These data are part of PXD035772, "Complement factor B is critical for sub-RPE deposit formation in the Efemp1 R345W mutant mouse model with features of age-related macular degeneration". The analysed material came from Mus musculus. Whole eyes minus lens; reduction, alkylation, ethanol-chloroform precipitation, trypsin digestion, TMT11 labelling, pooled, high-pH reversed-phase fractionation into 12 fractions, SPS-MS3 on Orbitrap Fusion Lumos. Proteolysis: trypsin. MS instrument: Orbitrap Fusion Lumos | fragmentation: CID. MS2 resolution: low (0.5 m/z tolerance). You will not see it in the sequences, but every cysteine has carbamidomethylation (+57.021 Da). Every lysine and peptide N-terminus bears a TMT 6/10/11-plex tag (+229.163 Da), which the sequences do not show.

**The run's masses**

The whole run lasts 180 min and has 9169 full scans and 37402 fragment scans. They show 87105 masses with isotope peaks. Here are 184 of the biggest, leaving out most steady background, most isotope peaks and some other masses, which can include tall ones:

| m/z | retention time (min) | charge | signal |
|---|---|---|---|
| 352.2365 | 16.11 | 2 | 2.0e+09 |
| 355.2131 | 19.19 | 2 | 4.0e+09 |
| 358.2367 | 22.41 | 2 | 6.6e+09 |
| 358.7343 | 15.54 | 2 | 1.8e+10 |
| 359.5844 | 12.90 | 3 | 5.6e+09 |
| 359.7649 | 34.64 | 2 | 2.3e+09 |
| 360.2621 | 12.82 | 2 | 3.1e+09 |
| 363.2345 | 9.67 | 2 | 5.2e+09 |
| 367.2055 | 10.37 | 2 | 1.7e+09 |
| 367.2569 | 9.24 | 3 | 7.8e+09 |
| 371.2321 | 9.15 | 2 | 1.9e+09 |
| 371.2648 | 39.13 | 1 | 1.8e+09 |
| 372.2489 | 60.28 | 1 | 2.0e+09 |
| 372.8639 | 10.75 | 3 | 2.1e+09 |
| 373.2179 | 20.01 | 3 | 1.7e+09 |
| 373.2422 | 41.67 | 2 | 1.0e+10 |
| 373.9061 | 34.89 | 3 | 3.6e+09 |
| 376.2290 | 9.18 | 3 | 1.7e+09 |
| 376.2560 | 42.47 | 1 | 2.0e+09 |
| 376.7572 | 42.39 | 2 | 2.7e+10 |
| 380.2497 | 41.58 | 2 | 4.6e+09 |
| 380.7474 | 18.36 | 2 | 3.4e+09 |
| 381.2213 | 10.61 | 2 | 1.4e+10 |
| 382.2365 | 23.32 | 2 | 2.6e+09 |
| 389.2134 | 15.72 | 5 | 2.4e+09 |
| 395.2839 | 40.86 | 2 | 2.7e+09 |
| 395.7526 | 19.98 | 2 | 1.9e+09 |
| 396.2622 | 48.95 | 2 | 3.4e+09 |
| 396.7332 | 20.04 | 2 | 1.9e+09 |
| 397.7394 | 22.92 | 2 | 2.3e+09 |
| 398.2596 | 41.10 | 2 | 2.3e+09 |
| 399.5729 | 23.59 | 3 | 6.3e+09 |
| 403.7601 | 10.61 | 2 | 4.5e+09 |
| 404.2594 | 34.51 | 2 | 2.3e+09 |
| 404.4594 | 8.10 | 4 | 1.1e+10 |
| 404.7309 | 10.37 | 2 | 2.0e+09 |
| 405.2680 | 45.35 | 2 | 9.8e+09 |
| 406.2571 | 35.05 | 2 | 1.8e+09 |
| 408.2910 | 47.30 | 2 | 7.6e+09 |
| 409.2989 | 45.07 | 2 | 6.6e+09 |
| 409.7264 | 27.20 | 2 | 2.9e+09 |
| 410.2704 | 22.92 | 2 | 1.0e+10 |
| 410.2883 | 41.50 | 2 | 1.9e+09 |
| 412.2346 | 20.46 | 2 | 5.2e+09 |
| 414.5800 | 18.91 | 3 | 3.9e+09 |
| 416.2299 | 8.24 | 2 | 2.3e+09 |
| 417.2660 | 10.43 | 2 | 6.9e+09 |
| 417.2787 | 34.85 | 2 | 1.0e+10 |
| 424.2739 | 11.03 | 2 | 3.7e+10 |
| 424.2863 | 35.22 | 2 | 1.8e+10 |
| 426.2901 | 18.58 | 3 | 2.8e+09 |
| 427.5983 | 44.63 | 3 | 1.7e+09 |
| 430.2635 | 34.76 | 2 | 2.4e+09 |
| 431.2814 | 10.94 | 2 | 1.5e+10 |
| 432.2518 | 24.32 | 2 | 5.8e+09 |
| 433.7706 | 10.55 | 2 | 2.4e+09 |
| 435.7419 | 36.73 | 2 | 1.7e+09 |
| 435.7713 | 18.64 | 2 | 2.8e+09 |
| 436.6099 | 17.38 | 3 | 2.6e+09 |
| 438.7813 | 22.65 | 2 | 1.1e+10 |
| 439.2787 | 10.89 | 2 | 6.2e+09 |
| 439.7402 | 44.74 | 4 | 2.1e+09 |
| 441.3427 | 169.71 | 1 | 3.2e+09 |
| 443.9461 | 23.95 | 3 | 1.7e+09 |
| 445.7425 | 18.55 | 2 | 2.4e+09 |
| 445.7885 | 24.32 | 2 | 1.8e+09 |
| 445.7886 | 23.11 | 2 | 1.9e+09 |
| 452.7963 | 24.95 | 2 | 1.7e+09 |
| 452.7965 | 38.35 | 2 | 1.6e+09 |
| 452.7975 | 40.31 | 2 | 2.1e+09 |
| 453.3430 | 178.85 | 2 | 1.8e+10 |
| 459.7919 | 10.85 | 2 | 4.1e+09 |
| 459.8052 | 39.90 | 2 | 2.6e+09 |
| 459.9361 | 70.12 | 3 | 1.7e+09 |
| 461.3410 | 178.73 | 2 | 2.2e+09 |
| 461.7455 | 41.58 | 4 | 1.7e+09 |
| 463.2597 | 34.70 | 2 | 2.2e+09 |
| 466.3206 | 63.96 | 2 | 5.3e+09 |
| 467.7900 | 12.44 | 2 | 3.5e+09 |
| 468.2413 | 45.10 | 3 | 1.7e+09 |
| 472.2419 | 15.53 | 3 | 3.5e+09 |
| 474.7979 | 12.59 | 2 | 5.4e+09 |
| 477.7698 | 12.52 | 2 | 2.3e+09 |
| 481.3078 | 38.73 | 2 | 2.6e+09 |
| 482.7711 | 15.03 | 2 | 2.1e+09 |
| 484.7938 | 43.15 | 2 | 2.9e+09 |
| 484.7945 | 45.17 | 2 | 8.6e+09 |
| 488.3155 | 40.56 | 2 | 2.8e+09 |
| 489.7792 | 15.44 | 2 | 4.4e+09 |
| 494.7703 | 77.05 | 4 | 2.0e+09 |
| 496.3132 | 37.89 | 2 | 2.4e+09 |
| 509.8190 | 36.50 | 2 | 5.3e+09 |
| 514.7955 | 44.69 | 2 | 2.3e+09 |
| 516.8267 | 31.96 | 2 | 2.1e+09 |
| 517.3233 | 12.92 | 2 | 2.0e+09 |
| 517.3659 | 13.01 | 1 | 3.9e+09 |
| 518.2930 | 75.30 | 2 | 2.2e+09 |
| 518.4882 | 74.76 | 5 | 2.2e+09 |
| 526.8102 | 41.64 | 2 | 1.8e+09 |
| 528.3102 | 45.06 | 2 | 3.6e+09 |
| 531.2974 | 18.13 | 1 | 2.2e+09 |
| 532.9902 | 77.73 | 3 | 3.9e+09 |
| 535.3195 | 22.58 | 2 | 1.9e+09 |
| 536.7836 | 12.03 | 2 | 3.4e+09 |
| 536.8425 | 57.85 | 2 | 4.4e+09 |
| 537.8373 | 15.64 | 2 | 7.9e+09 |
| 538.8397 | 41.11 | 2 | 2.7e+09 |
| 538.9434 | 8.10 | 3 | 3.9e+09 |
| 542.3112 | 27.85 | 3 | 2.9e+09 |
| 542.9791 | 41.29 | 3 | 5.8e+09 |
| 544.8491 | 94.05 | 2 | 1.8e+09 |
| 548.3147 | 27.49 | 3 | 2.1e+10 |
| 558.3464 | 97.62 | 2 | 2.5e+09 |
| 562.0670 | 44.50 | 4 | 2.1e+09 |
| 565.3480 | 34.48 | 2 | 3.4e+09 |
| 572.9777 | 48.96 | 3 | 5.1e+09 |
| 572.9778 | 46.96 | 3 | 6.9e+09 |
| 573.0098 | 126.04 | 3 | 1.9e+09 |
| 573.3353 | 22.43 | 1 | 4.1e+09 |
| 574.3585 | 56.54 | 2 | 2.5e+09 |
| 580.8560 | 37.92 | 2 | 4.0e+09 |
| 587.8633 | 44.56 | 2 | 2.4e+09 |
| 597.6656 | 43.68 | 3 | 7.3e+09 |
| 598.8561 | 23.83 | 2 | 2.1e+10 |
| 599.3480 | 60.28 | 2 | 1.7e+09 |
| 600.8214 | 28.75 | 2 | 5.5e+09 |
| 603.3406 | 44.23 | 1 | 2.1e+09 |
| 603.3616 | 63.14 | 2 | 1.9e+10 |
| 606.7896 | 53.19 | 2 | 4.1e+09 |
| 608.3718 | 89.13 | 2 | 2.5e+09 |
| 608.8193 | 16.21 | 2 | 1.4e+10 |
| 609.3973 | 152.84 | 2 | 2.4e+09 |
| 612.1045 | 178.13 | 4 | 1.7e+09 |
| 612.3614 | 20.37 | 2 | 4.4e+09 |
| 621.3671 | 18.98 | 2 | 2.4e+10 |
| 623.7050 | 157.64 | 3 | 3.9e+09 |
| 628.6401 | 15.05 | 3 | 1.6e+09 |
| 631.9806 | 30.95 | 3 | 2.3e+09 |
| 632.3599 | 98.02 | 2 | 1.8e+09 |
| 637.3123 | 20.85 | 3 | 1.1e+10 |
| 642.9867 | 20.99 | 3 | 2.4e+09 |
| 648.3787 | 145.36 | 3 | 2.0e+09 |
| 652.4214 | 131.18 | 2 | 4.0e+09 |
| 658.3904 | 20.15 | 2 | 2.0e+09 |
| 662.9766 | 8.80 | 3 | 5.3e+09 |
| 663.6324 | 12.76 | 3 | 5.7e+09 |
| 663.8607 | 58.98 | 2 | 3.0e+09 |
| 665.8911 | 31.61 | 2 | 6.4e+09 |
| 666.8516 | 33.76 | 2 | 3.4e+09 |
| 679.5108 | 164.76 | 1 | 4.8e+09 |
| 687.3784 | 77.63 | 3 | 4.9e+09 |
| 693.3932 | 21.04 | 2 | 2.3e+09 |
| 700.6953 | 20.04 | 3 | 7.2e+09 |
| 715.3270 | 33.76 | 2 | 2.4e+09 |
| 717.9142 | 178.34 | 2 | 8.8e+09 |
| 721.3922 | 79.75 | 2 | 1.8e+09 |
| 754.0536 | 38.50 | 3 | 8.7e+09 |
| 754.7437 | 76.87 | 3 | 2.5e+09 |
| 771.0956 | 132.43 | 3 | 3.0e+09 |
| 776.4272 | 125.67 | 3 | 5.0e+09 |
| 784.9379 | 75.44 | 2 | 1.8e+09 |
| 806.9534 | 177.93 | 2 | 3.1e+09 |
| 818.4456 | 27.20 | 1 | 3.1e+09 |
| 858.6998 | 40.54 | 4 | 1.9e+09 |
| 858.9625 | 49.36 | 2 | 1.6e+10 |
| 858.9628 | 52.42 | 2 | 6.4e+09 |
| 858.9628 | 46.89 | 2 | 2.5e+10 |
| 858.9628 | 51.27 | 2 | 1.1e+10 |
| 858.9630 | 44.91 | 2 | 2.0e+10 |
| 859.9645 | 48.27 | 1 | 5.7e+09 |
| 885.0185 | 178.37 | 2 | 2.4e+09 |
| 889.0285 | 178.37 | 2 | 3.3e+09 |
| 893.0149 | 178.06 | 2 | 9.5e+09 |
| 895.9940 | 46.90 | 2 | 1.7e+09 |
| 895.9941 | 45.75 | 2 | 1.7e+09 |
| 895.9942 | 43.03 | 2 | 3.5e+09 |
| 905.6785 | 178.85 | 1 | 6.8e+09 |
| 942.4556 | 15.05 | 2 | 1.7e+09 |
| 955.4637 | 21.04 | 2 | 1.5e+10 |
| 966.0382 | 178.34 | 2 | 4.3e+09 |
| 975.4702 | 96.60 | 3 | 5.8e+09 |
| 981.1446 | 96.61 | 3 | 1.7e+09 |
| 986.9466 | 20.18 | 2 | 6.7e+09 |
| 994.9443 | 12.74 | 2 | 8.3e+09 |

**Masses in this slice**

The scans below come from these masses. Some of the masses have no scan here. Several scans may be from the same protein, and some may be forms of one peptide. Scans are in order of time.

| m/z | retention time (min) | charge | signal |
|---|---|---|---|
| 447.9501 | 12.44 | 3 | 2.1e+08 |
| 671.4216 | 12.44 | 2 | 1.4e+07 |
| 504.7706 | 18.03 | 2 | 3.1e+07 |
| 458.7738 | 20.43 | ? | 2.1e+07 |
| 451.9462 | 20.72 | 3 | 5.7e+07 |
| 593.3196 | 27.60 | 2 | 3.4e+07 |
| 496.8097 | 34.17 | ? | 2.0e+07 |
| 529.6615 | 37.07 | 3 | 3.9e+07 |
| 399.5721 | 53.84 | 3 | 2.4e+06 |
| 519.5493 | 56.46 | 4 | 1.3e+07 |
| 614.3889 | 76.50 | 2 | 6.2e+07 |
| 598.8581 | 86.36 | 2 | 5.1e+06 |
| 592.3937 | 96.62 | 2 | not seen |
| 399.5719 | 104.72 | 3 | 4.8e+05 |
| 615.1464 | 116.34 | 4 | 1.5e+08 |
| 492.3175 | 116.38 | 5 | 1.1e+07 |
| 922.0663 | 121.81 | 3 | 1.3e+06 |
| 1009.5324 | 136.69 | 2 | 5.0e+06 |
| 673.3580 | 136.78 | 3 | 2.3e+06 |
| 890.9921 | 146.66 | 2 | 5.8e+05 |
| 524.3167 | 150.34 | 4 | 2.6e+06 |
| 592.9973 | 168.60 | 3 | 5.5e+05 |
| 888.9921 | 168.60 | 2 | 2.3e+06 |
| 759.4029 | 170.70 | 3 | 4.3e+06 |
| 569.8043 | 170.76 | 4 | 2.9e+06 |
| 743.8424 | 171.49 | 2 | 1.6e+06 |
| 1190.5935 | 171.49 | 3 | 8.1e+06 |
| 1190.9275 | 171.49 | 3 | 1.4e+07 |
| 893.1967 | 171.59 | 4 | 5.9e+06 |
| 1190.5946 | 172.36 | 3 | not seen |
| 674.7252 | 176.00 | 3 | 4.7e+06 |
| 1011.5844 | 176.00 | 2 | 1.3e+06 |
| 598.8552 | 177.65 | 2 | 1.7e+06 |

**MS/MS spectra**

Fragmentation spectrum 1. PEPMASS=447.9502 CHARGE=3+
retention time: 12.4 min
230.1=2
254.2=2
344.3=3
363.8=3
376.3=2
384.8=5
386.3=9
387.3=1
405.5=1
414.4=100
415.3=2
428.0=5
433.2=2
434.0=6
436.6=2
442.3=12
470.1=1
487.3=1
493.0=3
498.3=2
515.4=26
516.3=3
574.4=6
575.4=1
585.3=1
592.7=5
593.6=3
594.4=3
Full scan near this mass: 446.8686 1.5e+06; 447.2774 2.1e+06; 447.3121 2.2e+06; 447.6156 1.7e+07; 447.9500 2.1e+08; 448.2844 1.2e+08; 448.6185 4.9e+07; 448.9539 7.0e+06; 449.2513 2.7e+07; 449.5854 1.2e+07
Plausible peptides:
- REPRPTK, high, 95%
Peak assignments: y1 = 376.3; b4²⁺ = 384.8; b1 = 386.3; b1 13C = 387.3; y5²⁺ = 414.4; b5²⁺ = 433.2; precursor-H2O³⁺ = 442.3; b2-NH3 = 498.3; b2 = 515.4; b2 13C = 516.3; y3 = 574.4; y3 13C = 575.4; b3-H2O = 594.4

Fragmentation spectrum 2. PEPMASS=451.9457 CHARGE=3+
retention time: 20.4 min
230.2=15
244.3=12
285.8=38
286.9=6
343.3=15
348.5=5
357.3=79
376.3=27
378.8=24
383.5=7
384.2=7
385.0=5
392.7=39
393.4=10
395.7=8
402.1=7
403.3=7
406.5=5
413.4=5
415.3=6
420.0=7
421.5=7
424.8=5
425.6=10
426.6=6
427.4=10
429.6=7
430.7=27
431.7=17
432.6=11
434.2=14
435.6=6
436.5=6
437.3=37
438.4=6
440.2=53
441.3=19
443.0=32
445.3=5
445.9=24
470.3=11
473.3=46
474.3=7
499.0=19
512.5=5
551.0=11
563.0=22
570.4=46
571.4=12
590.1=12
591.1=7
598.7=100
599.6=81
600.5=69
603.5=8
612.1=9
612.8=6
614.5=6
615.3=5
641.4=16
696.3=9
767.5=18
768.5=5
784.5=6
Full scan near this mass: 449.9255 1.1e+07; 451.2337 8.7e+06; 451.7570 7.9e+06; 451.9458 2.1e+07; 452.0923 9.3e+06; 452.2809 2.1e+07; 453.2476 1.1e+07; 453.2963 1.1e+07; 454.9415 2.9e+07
Plausible peptides:
- TRPEAPPK, very high, 99%
Peak assignments: b2²⁺ = 244.3; y3²⁺ = 285.8; b4²⁺ = 357.3; y1 = 376.3; b5²⁺ = 392.7; y6²⁺ = 434.2; b2-NH3 = 470.3; y2 = 473.3; y2 13C = 474.3; y7²⁺ = 512.5; y3 = 570.4; y3 13C = 571.4; y4 = 641.4; b5 = 784.5

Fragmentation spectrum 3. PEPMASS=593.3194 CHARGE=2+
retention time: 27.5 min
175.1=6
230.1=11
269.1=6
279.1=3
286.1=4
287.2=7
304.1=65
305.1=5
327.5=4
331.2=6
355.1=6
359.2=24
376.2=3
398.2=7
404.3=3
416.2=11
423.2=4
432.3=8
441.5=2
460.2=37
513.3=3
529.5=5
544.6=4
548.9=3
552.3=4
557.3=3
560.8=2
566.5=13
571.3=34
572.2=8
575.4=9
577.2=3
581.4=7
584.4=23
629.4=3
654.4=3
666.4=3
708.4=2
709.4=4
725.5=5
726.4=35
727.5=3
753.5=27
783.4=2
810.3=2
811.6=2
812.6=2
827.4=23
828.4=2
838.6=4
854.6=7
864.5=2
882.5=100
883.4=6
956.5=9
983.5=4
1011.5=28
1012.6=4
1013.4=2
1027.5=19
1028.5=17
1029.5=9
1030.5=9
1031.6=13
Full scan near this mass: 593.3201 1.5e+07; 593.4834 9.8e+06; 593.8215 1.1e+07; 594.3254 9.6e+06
Plausible peptides:
- ETPPVEER, very high, 99%
Peak assignments: y1 = 175.1; y2-H2O = 286.1; y2-NH3 = 287.2; y2 = 304.1; a1 = 331.2; b1 = 359.2; y3-NH3 = 416.2; a2 = 432.3; b2 = 460.2; a3 = 529.5; b3 = 557.3; precursor-H2O²⁺ = 584.4; y5 = 629.4; b4 = 654.4; y6-H2O = 708.4; y6-NH3 = 709.4; y6 = 726.4; y6 13C = 727.5; b5 = 753.5; y7-NH3 = 810.3; y7 = 827.4; y7 13C = 828.4; b6-H2O = 864.5; b6 = 882.5; b6 13C = 883.4; a7 = 983.5; b7 = 1011.5; b7 13C = 1012.6

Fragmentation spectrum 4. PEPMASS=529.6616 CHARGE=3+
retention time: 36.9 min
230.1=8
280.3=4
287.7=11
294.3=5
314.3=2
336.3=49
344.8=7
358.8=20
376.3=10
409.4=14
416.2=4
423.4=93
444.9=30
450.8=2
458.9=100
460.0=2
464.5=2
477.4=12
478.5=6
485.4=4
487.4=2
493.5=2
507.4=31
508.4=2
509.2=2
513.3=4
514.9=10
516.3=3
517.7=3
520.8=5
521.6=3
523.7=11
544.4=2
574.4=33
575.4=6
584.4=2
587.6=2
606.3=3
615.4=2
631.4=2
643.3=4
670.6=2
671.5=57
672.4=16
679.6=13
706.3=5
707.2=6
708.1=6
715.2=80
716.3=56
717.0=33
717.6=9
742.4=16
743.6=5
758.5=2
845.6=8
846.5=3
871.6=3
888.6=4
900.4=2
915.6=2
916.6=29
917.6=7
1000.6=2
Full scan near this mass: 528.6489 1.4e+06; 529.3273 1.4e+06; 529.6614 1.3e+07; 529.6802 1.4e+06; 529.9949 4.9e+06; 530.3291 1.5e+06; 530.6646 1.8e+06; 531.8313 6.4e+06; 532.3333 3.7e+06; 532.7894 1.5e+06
Plausible peptides:
- KEEAPPTK, very high, 99%
Peak assignments: y3²⁺ = 287.7; b1²⁺ = 294.3; y4²⁺ = 336.3; b2²⁺ = 358.8; y1 = 376.3; b3²⁺ = 423.4; b4²⁺ = 458.9; y2 = 477.4; b5²⁺ = 507.4; precursor-H2O³⁺ = 523.7; y3 = 574.4; y3 13C = 575.4; b7²⁺ = 606.3; y4 = 671.5; y4 13C = 672.4; y5 = 742.4; y5 13C = 743.6; b3 = 845.6; b3 13C = 846.5; y6 = 871.6; b4 = 916.6; b4 13C = 917.6; y7 = 1000.6

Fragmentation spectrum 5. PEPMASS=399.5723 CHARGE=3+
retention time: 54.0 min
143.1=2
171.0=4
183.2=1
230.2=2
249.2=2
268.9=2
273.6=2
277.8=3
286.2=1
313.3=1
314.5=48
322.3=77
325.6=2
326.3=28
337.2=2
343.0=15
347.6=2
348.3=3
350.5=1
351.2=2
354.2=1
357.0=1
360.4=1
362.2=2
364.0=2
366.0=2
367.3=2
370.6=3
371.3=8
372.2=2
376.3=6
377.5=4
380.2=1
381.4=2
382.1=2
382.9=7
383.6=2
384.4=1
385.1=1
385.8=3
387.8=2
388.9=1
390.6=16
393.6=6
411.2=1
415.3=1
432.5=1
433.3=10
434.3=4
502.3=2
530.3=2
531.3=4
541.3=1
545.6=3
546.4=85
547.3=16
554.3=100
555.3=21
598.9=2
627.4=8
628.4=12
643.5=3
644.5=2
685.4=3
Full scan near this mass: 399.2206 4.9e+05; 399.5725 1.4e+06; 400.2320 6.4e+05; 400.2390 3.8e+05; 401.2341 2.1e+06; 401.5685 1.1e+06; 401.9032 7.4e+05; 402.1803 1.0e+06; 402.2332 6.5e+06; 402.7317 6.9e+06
Plausible peptides:
- GPP[Oxidation]GPP[Oxidation]GK, moderate, 75%
Peak assignments: b4²⁺ = 277.8; y4²⁺ = 322.3; b5²⁺ = 326.3; y1 = 376.3; b6²⁺ = 382.9; y2 = 433.3; y2 13C = 434.3; y3 = 546.4; y3 13C = 547.3; b4 = 554.3; b4 13C = 555.3; y4 = 643.5

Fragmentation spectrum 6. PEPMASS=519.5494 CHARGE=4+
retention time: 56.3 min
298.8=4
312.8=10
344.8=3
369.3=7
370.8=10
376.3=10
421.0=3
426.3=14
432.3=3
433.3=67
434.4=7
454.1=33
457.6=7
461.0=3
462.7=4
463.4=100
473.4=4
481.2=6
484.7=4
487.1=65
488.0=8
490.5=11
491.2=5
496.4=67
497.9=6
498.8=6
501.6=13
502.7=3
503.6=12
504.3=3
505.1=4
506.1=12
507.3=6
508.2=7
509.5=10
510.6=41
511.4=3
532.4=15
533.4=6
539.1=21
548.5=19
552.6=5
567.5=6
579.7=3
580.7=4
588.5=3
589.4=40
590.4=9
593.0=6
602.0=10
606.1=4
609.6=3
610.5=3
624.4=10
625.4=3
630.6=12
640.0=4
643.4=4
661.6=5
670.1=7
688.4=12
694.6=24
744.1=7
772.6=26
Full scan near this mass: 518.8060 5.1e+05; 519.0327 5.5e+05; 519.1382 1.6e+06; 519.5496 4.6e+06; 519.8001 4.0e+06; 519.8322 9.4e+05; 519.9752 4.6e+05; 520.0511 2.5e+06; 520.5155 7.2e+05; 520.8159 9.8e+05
Plausible peptides:
- QEHIQVTHGQVGVGK, very high, 99%
Peak assignments: b3²⁺ = 312.8; y1 = 376.3; y2 = 433.3; y2 13C = 434.4; b10³⁺ = 463.4; b11³⁺ = 496.4; y8²⁺ = 506.1; y3 = 532.4; y4 = 589.4; y4 13C = 590.4; b8²⁺ = 602.0; b3 = 624.4; b3 13C = 625.4; b9²⁺ = 630.6; y5 = 688.4; b10²⁺ = 694.6; b12²⁺ = 772.6

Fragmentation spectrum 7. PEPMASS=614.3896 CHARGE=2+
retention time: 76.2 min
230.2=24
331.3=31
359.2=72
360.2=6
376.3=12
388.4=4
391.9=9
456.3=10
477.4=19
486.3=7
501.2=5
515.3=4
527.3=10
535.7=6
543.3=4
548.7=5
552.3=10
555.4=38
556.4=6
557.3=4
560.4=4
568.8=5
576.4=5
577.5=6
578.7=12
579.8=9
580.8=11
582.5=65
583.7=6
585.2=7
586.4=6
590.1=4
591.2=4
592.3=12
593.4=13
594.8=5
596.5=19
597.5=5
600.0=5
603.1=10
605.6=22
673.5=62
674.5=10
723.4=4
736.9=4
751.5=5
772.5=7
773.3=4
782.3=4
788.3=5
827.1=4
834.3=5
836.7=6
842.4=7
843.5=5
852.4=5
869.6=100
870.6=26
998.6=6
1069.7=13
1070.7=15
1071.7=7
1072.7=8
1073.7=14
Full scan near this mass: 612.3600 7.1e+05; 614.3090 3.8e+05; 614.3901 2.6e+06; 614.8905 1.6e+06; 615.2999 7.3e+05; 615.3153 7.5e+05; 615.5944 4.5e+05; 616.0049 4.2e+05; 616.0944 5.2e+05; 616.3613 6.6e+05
Plausible peptides:
- EPVPVTK, very high, 99%
Peak assignments: a1 = 331.3; b1 = 359.2; b1 13C = 360.2; y1 = 376.3; b2 = 456.3; y2 = 477.4; a3 = 527.3; b3 = 555.4; b3 13C = 556.4; y3 = 576.4; precursor-H2O²⁺ = 605.6; y4 = 673.5; y4 13C = 674.5; b5 = 751.5; y5 = 772.5; y5 13C = 773.3; y6 = 869.6; y6 13C = 870.6

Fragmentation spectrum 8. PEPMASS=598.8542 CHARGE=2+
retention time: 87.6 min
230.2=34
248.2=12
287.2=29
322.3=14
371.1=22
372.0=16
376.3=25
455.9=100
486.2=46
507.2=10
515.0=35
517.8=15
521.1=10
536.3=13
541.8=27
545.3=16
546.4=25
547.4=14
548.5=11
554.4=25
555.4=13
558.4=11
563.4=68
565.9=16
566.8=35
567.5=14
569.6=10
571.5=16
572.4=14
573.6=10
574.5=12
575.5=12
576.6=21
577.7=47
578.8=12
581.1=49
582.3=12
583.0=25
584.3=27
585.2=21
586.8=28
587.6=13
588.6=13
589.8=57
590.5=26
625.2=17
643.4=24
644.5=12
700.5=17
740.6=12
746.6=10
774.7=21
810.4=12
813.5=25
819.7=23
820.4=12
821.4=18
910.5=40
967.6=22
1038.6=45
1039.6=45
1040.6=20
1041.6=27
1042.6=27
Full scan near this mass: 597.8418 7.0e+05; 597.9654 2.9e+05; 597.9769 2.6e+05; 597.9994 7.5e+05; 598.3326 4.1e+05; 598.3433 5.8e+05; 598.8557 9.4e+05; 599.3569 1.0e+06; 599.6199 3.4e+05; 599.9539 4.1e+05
Plausible peptides:
- GPP[Oxidation]GPP[Oxidation]GK, low, 50%
Peak assignments: b1 = 287.2; y4²⁺ = 322.3; y1 = 376.3; y7²⁺ = 455.9; b4-H2O = 536.3; y3 = 546.4; b4 = 554.4; precursor-H2O²⁺ = 589.8; y4 = 643.4; y4 13C = 644.5; y5 = 700.5; y6 = 813.5; b7 = 821.4; y7 = 910.5

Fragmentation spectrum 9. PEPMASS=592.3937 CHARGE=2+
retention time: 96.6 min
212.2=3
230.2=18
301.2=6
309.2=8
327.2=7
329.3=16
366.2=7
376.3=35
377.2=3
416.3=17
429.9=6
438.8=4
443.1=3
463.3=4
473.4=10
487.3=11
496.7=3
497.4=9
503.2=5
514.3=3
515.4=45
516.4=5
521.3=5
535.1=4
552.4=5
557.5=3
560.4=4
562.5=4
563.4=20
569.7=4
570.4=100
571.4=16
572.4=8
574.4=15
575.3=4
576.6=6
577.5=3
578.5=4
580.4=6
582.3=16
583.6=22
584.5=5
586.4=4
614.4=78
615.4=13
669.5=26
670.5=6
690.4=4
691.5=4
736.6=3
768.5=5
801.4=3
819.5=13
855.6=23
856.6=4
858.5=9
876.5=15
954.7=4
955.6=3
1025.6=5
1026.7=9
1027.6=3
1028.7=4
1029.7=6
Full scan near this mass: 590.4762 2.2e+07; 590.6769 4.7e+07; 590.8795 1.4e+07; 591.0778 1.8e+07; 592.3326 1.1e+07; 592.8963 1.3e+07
Plausible peptides:
- VSVVPPK, very high, 99%
Peak assignments: a1 = 301.2; b1 = 329.3; y1 = 376.3; y1 13C = 377.2; b2 = 416.3; y2 = 473.4; a3 = 487.3; b3-H2O = 497.4; b3 = 515.4; b3 13C = 516.4; y3-H2O = 552.4; y3 = 570.4; y3 13C = 571.4; precursor-H2O²⁺ = 583.6; a4 = 586.4; b4 = 614.4; b4 13C = 615.4; y4 = 669.5; y4 13C = 670.5; y5 = 768.5; y6 = 855.6; y6 13C = 856.6

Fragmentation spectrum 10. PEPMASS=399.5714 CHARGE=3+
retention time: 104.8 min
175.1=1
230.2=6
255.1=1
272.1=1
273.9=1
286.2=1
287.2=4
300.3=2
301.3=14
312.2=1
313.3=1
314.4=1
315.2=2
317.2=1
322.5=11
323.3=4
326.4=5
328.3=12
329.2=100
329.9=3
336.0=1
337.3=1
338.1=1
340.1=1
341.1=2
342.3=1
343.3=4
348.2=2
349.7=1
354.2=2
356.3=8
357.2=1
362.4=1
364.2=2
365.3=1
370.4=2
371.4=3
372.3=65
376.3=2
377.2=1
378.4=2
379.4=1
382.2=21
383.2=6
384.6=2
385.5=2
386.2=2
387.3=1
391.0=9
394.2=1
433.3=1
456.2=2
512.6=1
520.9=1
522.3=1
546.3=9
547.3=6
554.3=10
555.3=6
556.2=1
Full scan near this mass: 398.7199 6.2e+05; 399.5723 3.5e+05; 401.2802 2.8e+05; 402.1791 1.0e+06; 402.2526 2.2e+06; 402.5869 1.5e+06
Plausible peptides: unidentified

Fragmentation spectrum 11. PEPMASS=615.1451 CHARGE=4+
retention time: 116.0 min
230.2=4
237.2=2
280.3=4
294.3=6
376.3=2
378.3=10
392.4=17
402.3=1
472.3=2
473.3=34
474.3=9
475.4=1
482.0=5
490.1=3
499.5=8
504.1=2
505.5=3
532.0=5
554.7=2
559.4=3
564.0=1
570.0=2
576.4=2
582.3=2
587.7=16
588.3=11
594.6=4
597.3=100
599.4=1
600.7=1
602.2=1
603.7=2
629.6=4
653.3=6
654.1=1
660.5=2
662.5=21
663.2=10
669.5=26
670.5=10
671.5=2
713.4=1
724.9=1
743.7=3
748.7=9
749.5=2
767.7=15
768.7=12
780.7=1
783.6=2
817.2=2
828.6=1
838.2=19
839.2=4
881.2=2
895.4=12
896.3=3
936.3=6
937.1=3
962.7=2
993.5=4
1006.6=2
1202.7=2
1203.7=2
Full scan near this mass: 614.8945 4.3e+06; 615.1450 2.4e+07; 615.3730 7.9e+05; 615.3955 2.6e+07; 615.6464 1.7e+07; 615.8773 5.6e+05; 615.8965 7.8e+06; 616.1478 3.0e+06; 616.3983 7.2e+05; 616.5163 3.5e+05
Plausible peptides:
- KPVPEEKPPVPVPK, very high, 99%
Peak assignments: b1²⁺ = 294.3; y1 = 376.3; b3²⁺ = 392.4; y2 = 473.3; y2 13C = 474.3; y7²⁺ = 482.0; b7³⁺ = 499.5; b5²⁺ = 505.5; b6²⁺ = 570.0; b1 = 587.7; b10³⁺ = 597.3; y8²⁺ = 660.5; b12³⁺ = 662.5; y4 = 669.5; y4 13C = 670.5; b7²⁺ = 748.7; y11²⁺ = 838.2; b10²⁺ = 895.4; y13²⁺ = 936.3; y7 = 962.7; b12²⁺ = 993.5

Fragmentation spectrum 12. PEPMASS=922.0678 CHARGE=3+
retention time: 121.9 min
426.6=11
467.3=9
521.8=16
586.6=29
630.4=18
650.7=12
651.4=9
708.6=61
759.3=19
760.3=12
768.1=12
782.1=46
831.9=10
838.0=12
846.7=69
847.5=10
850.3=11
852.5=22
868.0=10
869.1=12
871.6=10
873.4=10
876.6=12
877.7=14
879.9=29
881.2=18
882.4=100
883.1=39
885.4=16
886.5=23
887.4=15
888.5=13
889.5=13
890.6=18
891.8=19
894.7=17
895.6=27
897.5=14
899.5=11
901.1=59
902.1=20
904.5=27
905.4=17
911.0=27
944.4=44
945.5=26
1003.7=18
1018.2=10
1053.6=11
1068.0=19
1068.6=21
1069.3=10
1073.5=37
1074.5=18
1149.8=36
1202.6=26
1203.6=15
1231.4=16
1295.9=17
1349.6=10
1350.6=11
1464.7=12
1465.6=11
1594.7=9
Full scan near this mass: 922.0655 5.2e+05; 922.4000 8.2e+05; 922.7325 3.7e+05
Plausible peptides:
- QVHEEW[Trp->Kynurenin]EEDFEEGQEYYER, high, 90%
Peak assignments: y3 = 467.3; b7²⁺ = 586.6; y4 = 630.4; b9²⁺ = 708.6; y5 = 759.3; y5 13C = 760.3; b10²⁺ = 782.1; b11²⁺ = 846.7; b5 = 852.5; y6 = 887.4; b12²⁺ = 911.0; y7 = 944.4; y7 13C = 945.5; b14²⁺ = 1003.7; b15²⁺ = 1068.0; y8 = 1073.5; y8 13C = 1074.5; b16²⁺ = 1149.8; y9 = 1202.6; y9 13C = 1203.6; b17²⁺ = 1231.4; b18²⁺ = 1295.9; y10 = 1349.6; y11 = 1464.7; y11 13C = 1465.6

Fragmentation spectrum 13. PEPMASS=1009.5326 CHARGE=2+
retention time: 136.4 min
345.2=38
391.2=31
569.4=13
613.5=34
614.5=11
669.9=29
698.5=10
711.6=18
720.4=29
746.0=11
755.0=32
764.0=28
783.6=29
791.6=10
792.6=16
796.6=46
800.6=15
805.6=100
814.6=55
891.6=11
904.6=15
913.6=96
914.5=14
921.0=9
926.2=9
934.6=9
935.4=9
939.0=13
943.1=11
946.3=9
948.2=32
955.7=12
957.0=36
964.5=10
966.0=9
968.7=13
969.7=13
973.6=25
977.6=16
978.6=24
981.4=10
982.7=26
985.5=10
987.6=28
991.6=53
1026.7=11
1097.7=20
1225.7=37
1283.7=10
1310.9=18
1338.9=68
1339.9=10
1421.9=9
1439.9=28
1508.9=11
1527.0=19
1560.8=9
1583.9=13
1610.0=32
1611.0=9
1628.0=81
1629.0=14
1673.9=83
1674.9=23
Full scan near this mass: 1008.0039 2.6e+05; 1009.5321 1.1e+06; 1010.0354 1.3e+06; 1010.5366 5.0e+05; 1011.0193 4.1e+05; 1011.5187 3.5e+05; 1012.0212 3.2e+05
Plausible peptides:
- DIRPSDIAQITSTPTSS, very high, 99%
Peak assignments: b1 = 345.2; y4 = 391.2; b9²⁺ = 613.5; b10²⁺ = 669.9; b4 = 711.6; b12²⁺ = 764.0; b13²⁺ = 814.6; b6 = 913.6; b6 13C = 914.5; b16²⁺ = 957.0; b7 = 1026.7; b8 = 1097.7; b9 = 1225.7; a10 = 1310.9; b10 = 1338.9; b10 13C = 1339.9; b11-H2O = 1421.9; b11 = 1439.9; b12-H2O = 1508.9; b12 = 1527.0; y15 = 1560.8; b13-H2O = 1610.0; b13 = 1628.0; b13 13C = 1629.0; y16 = 1673.9; y16 13C = 1674.9

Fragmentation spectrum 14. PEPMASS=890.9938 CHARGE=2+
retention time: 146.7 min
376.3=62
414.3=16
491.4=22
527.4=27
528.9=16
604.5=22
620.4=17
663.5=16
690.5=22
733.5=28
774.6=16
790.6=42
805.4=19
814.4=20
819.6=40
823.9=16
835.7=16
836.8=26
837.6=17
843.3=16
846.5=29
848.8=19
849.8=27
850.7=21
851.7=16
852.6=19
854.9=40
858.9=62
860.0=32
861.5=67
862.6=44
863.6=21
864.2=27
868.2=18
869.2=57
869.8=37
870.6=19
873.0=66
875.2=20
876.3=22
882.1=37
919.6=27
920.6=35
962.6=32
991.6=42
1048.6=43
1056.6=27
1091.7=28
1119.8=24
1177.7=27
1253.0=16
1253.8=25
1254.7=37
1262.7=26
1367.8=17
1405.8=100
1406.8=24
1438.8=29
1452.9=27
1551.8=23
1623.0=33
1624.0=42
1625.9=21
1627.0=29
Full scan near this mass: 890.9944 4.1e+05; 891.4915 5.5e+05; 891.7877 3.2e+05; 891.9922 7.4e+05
Plausible peptides:
- VW[Trp->Kynurenin]TIEEGELDK, high, 90%
Peak assignments: y1 = 376.3; y2 or a2 = 491.4; y3 = 604.5; b3 = 620.4; y4 or b4 = 733.5; y5 = 790.6; precursor-H2O²⁺ = 882.1; y6 = 919.6; b6 = 991.6; y7 = 1048.6; b8 = 1177.7; y9 = 1262.7; b10 = 1405.8; b10 13C = 1406.8; y10 = 1452.9

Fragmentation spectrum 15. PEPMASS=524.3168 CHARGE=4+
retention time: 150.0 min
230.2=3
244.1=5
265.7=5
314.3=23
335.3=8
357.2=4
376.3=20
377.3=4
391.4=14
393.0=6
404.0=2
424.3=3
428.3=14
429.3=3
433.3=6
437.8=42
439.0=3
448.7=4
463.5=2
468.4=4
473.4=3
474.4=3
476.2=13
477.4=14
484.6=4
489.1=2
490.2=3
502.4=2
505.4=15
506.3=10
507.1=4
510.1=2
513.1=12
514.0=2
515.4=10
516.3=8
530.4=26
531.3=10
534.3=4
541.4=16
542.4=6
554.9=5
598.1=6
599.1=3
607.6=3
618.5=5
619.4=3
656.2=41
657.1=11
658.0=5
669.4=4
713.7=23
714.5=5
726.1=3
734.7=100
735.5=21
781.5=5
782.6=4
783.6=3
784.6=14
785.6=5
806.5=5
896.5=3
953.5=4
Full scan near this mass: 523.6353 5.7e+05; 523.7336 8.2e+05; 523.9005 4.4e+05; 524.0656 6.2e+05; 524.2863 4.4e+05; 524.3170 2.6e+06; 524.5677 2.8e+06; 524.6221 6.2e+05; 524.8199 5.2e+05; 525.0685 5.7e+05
Plausible peptides:
- VVIQDPYRLPGPPGK, very high, 99%
Peak assignments: y4²⁺ = 314.3; y1 = 376.3; y1 13C = 377.3; y6²⁺ = 391.4; b2 = 428.3; b2 13C = 429.3; y2 = 433.3; y10³⁺ = 437.8; y11³⁺ = 476.2; y3 = 530.4; y3 13C = 531.3; b3 = 541.4; b3 13C = 542.4; y10²⁺ = 656.2; b4 = 669.4; y11²⁺ = 713.7; b11²⁺ = 734.7; y6 = 781.5; b5 = 784.6; b5 13C = 785.6

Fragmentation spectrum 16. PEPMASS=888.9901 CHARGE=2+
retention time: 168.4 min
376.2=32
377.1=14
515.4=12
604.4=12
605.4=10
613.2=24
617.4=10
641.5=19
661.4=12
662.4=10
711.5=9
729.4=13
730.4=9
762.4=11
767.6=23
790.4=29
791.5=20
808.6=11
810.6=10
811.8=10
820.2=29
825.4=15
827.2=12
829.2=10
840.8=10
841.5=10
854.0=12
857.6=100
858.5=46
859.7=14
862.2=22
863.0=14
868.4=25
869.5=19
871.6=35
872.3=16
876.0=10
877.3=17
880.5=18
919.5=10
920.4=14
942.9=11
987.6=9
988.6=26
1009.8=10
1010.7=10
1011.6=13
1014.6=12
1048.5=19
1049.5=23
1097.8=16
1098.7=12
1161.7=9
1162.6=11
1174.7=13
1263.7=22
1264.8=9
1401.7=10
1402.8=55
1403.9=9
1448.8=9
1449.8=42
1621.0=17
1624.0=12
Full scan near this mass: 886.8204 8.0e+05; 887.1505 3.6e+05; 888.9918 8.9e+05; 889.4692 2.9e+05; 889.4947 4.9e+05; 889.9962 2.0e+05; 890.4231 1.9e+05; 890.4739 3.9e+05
Relative to scan 14, this peptide measures about 4.01 Da lighter. The peaks in common include scan 14's y1, y3, y5, y6 and y7. Shifted by that mass: scan 14's b6 to 987.6, b10 to 1401.7, y10 to 1448.8.
Plausible peptides:
- VWTIEEGELDK, very high, 99%
Peak assignments: y1 = 376.2; b2 = 515.4; y3 = 604.4; b4-H2O = 711.5; b4 = 729.4; y5 = 790.4; y6 = 919.5; b6 = 987.6; y7 = 1048.5; y8 = 1161.7; b10 = 1401.7; y10 = 1448.8

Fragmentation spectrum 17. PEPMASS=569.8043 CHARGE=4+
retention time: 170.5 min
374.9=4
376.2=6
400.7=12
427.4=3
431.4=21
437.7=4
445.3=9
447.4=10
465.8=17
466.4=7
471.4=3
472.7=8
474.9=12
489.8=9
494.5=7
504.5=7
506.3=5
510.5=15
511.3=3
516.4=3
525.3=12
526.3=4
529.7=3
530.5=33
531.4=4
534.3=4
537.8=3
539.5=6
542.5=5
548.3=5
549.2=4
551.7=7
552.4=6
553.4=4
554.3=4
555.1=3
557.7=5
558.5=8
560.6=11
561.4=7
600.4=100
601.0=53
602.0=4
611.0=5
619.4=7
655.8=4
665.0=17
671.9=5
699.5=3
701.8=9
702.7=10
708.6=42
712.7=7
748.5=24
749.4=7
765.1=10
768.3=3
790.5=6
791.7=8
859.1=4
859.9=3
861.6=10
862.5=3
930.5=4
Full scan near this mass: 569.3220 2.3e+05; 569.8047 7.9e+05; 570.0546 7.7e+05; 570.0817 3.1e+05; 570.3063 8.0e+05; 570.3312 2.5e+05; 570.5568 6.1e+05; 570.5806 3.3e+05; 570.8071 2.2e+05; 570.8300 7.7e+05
Plausible peptides:
- FEIELSEPDVHGQW[Trp->Kynurenin]K, high, 85%
Peak assignments: y8³⁺ = 400.7; b5²⁺ = 431.4; y10³⁺ = 472.7; b6²⁺ = 474.9; b2 = 506.3; y11³⁺ = 510.5; b7-H2O²⁺ = 530.5; y8²⁺ = 600.4; b3 = 619.4; y9²⁺ = 665.0; y10²⁺ = 708.6; b4 = 748.5; b4 13C = 749.4; y11²⁺ = 765.1; b5 = 861.6; b5 13C = 862.5

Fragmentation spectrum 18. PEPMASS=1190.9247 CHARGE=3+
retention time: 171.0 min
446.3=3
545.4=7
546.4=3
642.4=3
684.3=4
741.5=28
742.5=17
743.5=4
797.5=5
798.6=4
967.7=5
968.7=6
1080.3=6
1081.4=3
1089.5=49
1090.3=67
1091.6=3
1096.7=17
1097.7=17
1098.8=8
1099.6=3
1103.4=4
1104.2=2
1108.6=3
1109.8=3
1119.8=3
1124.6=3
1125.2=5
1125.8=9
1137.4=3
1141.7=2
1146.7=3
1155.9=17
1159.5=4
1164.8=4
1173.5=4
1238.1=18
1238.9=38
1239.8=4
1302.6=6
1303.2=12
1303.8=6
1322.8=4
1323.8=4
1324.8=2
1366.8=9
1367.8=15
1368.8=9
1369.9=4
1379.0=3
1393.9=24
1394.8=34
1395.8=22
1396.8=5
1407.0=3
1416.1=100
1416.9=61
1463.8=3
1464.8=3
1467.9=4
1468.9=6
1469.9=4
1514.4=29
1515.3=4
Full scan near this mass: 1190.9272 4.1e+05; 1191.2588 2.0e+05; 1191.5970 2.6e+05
Plausible peptides:
- ESVPVPEEPEAPPASVEETPEETIYEEK with an M+1 precursor, high, 90%
Peak assignments: b2 = 446.3; b3 = 545.4; b3 13C = 546.4; b4 = 642.4; b5 = 741.5; b5 13C = 742.5; y4 = 797.5; b7 = 967.7; y17²⁺ = 1089.5; b8 = 1096.7; y18²⁺ = 1124.6; y20²⁺ = 1238.1; b10 = 1322.8; y9 = 1366.8; b11 = 1393.9; y10 = 1467.9; b25²⁺ = 1468.9

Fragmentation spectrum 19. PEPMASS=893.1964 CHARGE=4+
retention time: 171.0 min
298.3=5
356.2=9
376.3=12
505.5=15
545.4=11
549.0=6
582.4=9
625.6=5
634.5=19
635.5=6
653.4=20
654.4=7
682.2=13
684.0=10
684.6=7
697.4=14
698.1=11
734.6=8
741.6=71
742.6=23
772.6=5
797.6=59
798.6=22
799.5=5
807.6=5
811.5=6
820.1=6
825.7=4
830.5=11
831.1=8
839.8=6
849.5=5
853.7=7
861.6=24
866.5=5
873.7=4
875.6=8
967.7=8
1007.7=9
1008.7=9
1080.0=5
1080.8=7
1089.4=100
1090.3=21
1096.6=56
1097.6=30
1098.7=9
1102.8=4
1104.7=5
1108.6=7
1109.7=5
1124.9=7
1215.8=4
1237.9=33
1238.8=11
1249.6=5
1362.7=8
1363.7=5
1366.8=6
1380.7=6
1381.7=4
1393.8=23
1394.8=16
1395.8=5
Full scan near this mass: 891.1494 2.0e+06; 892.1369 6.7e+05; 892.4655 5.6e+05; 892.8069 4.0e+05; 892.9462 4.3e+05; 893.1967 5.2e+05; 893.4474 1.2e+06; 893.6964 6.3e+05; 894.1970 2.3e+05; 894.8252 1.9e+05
Plausible peptides:
- ESVPVPEEPEAPPASVEETPEETIYEEK, very high, 99%
Peak assignments: y1 = 376.3; y2 = 505.5; b3 = 545.4; y3 = 634.5; y9²⁺ = 684.0; y10²⁺ = 734.6; b5 = 741.6; b5 13C = 742.6; y4 = 797.6; y4 13C = 798.6; b15²⁺ = 873.7; b7 = 967.7; y17²⁺ = 1089.4; b8 = 1096.6; b8 13C = 1097.6; b19²⁺ = 1102.8; y18²⁺ = 1124.9; b21²⁺ = 1215.8; y20²⁺ = 1237.9; b11 = 1393.8; b11 13C = 1394.8

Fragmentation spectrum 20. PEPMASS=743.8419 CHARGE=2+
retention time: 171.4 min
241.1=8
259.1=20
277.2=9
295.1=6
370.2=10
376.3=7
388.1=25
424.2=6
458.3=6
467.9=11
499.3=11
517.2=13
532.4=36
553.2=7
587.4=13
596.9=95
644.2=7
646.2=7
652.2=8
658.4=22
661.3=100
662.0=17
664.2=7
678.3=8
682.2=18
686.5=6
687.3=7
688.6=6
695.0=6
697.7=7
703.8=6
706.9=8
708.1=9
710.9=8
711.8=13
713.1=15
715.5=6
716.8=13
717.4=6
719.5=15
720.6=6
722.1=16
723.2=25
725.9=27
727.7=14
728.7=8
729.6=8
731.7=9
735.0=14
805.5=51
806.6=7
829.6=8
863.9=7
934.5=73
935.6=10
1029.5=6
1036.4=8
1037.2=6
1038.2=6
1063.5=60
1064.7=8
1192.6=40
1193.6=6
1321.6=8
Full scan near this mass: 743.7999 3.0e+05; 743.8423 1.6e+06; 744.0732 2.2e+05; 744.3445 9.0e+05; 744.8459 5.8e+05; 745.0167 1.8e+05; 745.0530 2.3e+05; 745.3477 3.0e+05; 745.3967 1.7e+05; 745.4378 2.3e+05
Plausible peptides:
- VEEAFEEEEF, very high, 99%
Peak assignments: y2-H2O = 277.2; y2 = 295.1; y3 = 424.2; b2 = 458.3; y4 = 553.2; b3 = 587.4; b4 = 658.4; y5 = 682.2; precursor-H2O²⁺ = 735.0; b5 = 805.5; b5 13C = 806.6; b6 = 934.5; b6 13C = 935.6; y8 = 1029.5; b7 = 1063.5; b7 13C = 1064.7; b8 = 1192.6; b8 13C = 1193.6; b9 = 1321.6

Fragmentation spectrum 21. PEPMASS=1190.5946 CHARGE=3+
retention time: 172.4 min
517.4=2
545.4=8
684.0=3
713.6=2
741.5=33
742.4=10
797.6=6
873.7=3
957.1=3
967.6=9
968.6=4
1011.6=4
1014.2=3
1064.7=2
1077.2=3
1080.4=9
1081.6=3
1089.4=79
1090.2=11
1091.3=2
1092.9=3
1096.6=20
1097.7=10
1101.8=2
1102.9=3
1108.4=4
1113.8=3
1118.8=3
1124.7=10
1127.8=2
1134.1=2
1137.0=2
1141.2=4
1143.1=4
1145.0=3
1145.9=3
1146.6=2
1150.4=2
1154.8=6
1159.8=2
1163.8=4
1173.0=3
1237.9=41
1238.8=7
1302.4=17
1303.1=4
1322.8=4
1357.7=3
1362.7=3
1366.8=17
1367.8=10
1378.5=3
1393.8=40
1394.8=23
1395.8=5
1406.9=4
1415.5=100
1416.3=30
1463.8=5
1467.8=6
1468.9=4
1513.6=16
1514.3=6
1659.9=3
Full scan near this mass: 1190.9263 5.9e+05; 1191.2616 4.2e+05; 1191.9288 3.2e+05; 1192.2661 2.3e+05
Same neutral mass as scan 19, at another charge. The peaks in common include scan 19's b11, b15²⁺, b19²⁺, y4, y9²⁺, y17²⁺, y18²⁺ and y20²⁺.
Plausible peptides:
- ESVPVPEEPEAPPASVEETPEETIYEEK, high, 90%
Peak assignments: a3 = 517.4; b3 = 545.4; y9²⁺ = 684.0; a5 = 713.6; b5 = 741.5; b5 13C = 742.4; y4 = 797.6; b15²⁺ = 873.7; b7 = 967.6; b7 13C = 968.6; y6 = 1011.6; y17-H2O²⁺ = 1080.4; y17²⁺ = 1089.4; b8 = 1096.6; b8 13C = 1097.7; b19²⁺ = 1102.9; y18²⁺ = 1124.7; y20²⁺ = 1237.9; y21²⁺ = 1302.4; b10 = 1322.8; y9 = 1366.8; y9 13C = 1367.8; b11 = 1393.8; b11 13C = 1394.8; y23²⁺ = 1415.5; y10 = 1467.8; y25²⁺ = 1513.6

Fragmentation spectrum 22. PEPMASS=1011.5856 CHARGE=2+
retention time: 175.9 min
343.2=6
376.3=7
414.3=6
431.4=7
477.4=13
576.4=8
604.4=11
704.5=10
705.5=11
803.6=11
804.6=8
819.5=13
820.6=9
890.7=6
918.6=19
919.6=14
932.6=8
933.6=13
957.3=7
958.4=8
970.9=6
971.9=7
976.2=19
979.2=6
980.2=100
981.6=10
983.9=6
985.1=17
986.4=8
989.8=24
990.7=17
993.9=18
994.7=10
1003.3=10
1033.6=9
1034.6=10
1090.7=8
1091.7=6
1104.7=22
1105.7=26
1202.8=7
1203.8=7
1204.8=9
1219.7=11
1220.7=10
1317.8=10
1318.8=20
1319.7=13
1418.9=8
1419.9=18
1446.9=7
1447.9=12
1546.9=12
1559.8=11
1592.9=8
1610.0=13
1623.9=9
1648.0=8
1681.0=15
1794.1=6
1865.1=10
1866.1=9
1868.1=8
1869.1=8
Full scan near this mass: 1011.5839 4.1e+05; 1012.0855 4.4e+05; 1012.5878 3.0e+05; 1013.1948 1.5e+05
Plausible peptides:
- LAW[Trp->Kynurenin]TNVATEVQVTK, high, 90%
Peak assignments: b1 = 343.2; y1 = 376.3; b2 = 414.3; y2 = 477.4; y3 or a3 = 576.4; b3 = 604.4; y4 = 704.5; b4 = 705.5; y5 = 803.6; b5 = 819.5; a6 = 890.7; b6 = 918.6; y6 = 932.6; y7 = 1033.6; b8 = 1090.7; b8 13C = 1091.7; y8 = 1104.7; b9-NH3 = 1202.8; b9 = 1219.7; b9 13C = 1220.7; y10 = 1317.8; b10 = 1318.8; b10 13C = 1319.7; y11 = 1418.9; b11 = 1446.9

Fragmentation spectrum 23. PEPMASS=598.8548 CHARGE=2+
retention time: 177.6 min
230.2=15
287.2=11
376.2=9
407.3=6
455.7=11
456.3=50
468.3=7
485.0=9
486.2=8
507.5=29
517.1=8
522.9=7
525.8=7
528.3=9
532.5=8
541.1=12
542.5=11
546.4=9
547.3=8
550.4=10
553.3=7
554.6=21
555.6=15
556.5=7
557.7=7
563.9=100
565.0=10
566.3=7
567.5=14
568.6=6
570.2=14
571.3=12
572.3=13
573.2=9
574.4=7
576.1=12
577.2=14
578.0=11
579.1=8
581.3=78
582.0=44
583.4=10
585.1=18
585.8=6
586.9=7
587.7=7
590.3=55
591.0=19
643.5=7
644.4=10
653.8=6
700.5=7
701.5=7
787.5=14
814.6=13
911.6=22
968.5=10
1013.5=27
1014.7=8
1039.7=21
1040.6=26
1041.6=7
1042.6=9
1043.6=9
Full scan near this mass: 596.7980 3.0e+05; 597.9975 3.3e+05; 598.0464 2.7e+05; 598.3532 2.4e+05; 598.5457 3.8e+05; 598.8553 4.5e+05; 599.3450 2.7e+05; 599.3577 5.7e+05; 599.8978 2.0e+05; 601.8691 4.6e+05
Plausible peptides:
- GPP[Oxidation]GPP[Oxidation]GK, low, 40%
Peak assignments: b1 = 287.2; y1 = 376.2; y6²⁺ = 407.3; y3-H2O = 528.3; y3 = 546.4; precursor-H2O²⁺ = 590.3; y4 = 643.5; y5 = 700.5

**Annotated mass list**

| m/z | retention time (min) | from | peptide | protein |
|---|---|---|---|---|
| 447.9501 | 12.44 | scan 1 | REPRPTK | Ttn |
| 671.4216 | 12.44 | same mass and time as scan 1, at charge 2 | REPRPTK | Ttn |
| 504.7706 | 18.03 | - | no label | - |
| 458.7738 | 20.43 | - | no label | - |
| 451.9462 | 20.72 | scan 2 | TRPEAPPK | Ttn |
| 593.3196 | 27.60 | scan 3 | ETPPVEER | Ttn |
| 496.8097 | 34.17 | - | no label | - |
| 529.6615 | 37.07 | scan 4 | KEEAPPTK | Ttn |
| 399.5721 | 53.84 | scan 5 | GPP[Oxidation]GPP[Oxidation]GK (uncertain) | Ttn (or a close relative), if the peptide is right |
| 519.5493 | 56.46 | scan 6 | QEHIQVTHGQVGVGK | Ttn |
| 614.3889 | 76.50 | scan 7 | EPVPVTK | Ttn |
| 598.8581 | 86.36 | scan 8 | GPP[Oxidation]GPP[Oxidation]GK (only a guess) | Ttn (or a close relative), if the peptide is right |
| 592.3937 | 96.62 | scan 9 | VSVVPPK | Ttn |
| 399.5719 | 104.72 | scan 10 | no label | - |
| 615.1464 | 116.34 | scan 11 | KPVPEEKPPVPVPK | Ttn |
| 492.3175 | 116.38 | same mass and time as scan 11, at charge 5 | KPVPEEKPPVPVPK | Ttn |
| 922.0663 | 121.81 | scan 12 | QVHEEW[Trp->Kynurenin]EEDFEEGQEYYER | Ttn |
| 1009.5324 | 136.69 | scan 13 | DIRPSDIAQITSTPTSS | Ttn |
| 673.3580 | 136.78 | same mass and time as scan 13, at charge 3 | DIRPSDIAQITSTPTSS | Ttn |
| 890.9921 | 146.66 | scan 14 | VW[Trp->Kynurenin]TIEEGELDK | Ttn |
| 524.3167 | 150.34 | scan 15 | VVIQDPYRLPGPPGK | Ttn |
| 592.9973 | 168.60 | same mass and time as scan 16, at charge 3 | VWTIEEGELDK | Ttn |
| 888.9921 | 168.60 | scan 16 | VWTIEEGELDK | Ttn |
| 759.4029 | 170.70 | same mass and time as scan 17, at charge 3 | FEIELSEPDVHGQW[Trp->Kynurenin]K | Ttn |
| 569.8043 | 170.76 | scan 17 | FEIELSEPDVHGQW[Trp->Kynurenin]K | Ttn |
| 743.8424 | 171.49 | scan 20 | VEEAFEEEEF | Ttn |
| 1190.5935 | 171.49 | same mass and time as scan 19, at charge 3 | ESVPVPEEPEAPPASVEETPEETIYEEK | Ttn |
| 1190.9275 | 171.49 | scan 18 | ESVPVPEEPEAPPASVEETPEETIYEEK with an M+1 precursor | Ttn |
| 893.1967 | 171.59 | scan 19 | ESVPVPEEPEAPPASVEETPEETIYEEK | Ttn |
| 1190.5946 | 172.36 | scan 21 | ESVPVPEEPEAPPASVEETPEETIYEEK | Ttn |
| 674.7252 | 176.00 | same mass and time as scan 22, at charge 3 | LAW[Trp->Kynurenin]TNVATEVQVTK | Ttn |
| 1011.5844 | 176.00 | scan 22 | LAW[Trp->Kynurenin]TNVATEVQVTK | Ttn |
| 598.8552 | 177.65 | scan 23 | GPP[Oxidation]GPP[Oxidation]GK (only a guess) | Ttn (or a close relative), if the peptide is right |

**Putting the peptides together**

- Scans 1, 2, 3, 4, 6, 7, 9, 11, 12, 13, 14, 15, 16, 17, 18, 19, 20, 21 and 22: 16 peptides of Titin (Ttn, A2ASS6). These scans cover residues 684-698, 9998-10016, 10585-10591, 10914-10927, 11132-11139, 11308-11317, 11772-11778, 11966-11973, 12560-12566, 12588-12615, 12624-12631, 13559-13573, 16926-16936, 17379-17393, 22208-22224 and 23389-23402 of its 35213 residues. Scans 5, 8 and 23 may belong here too.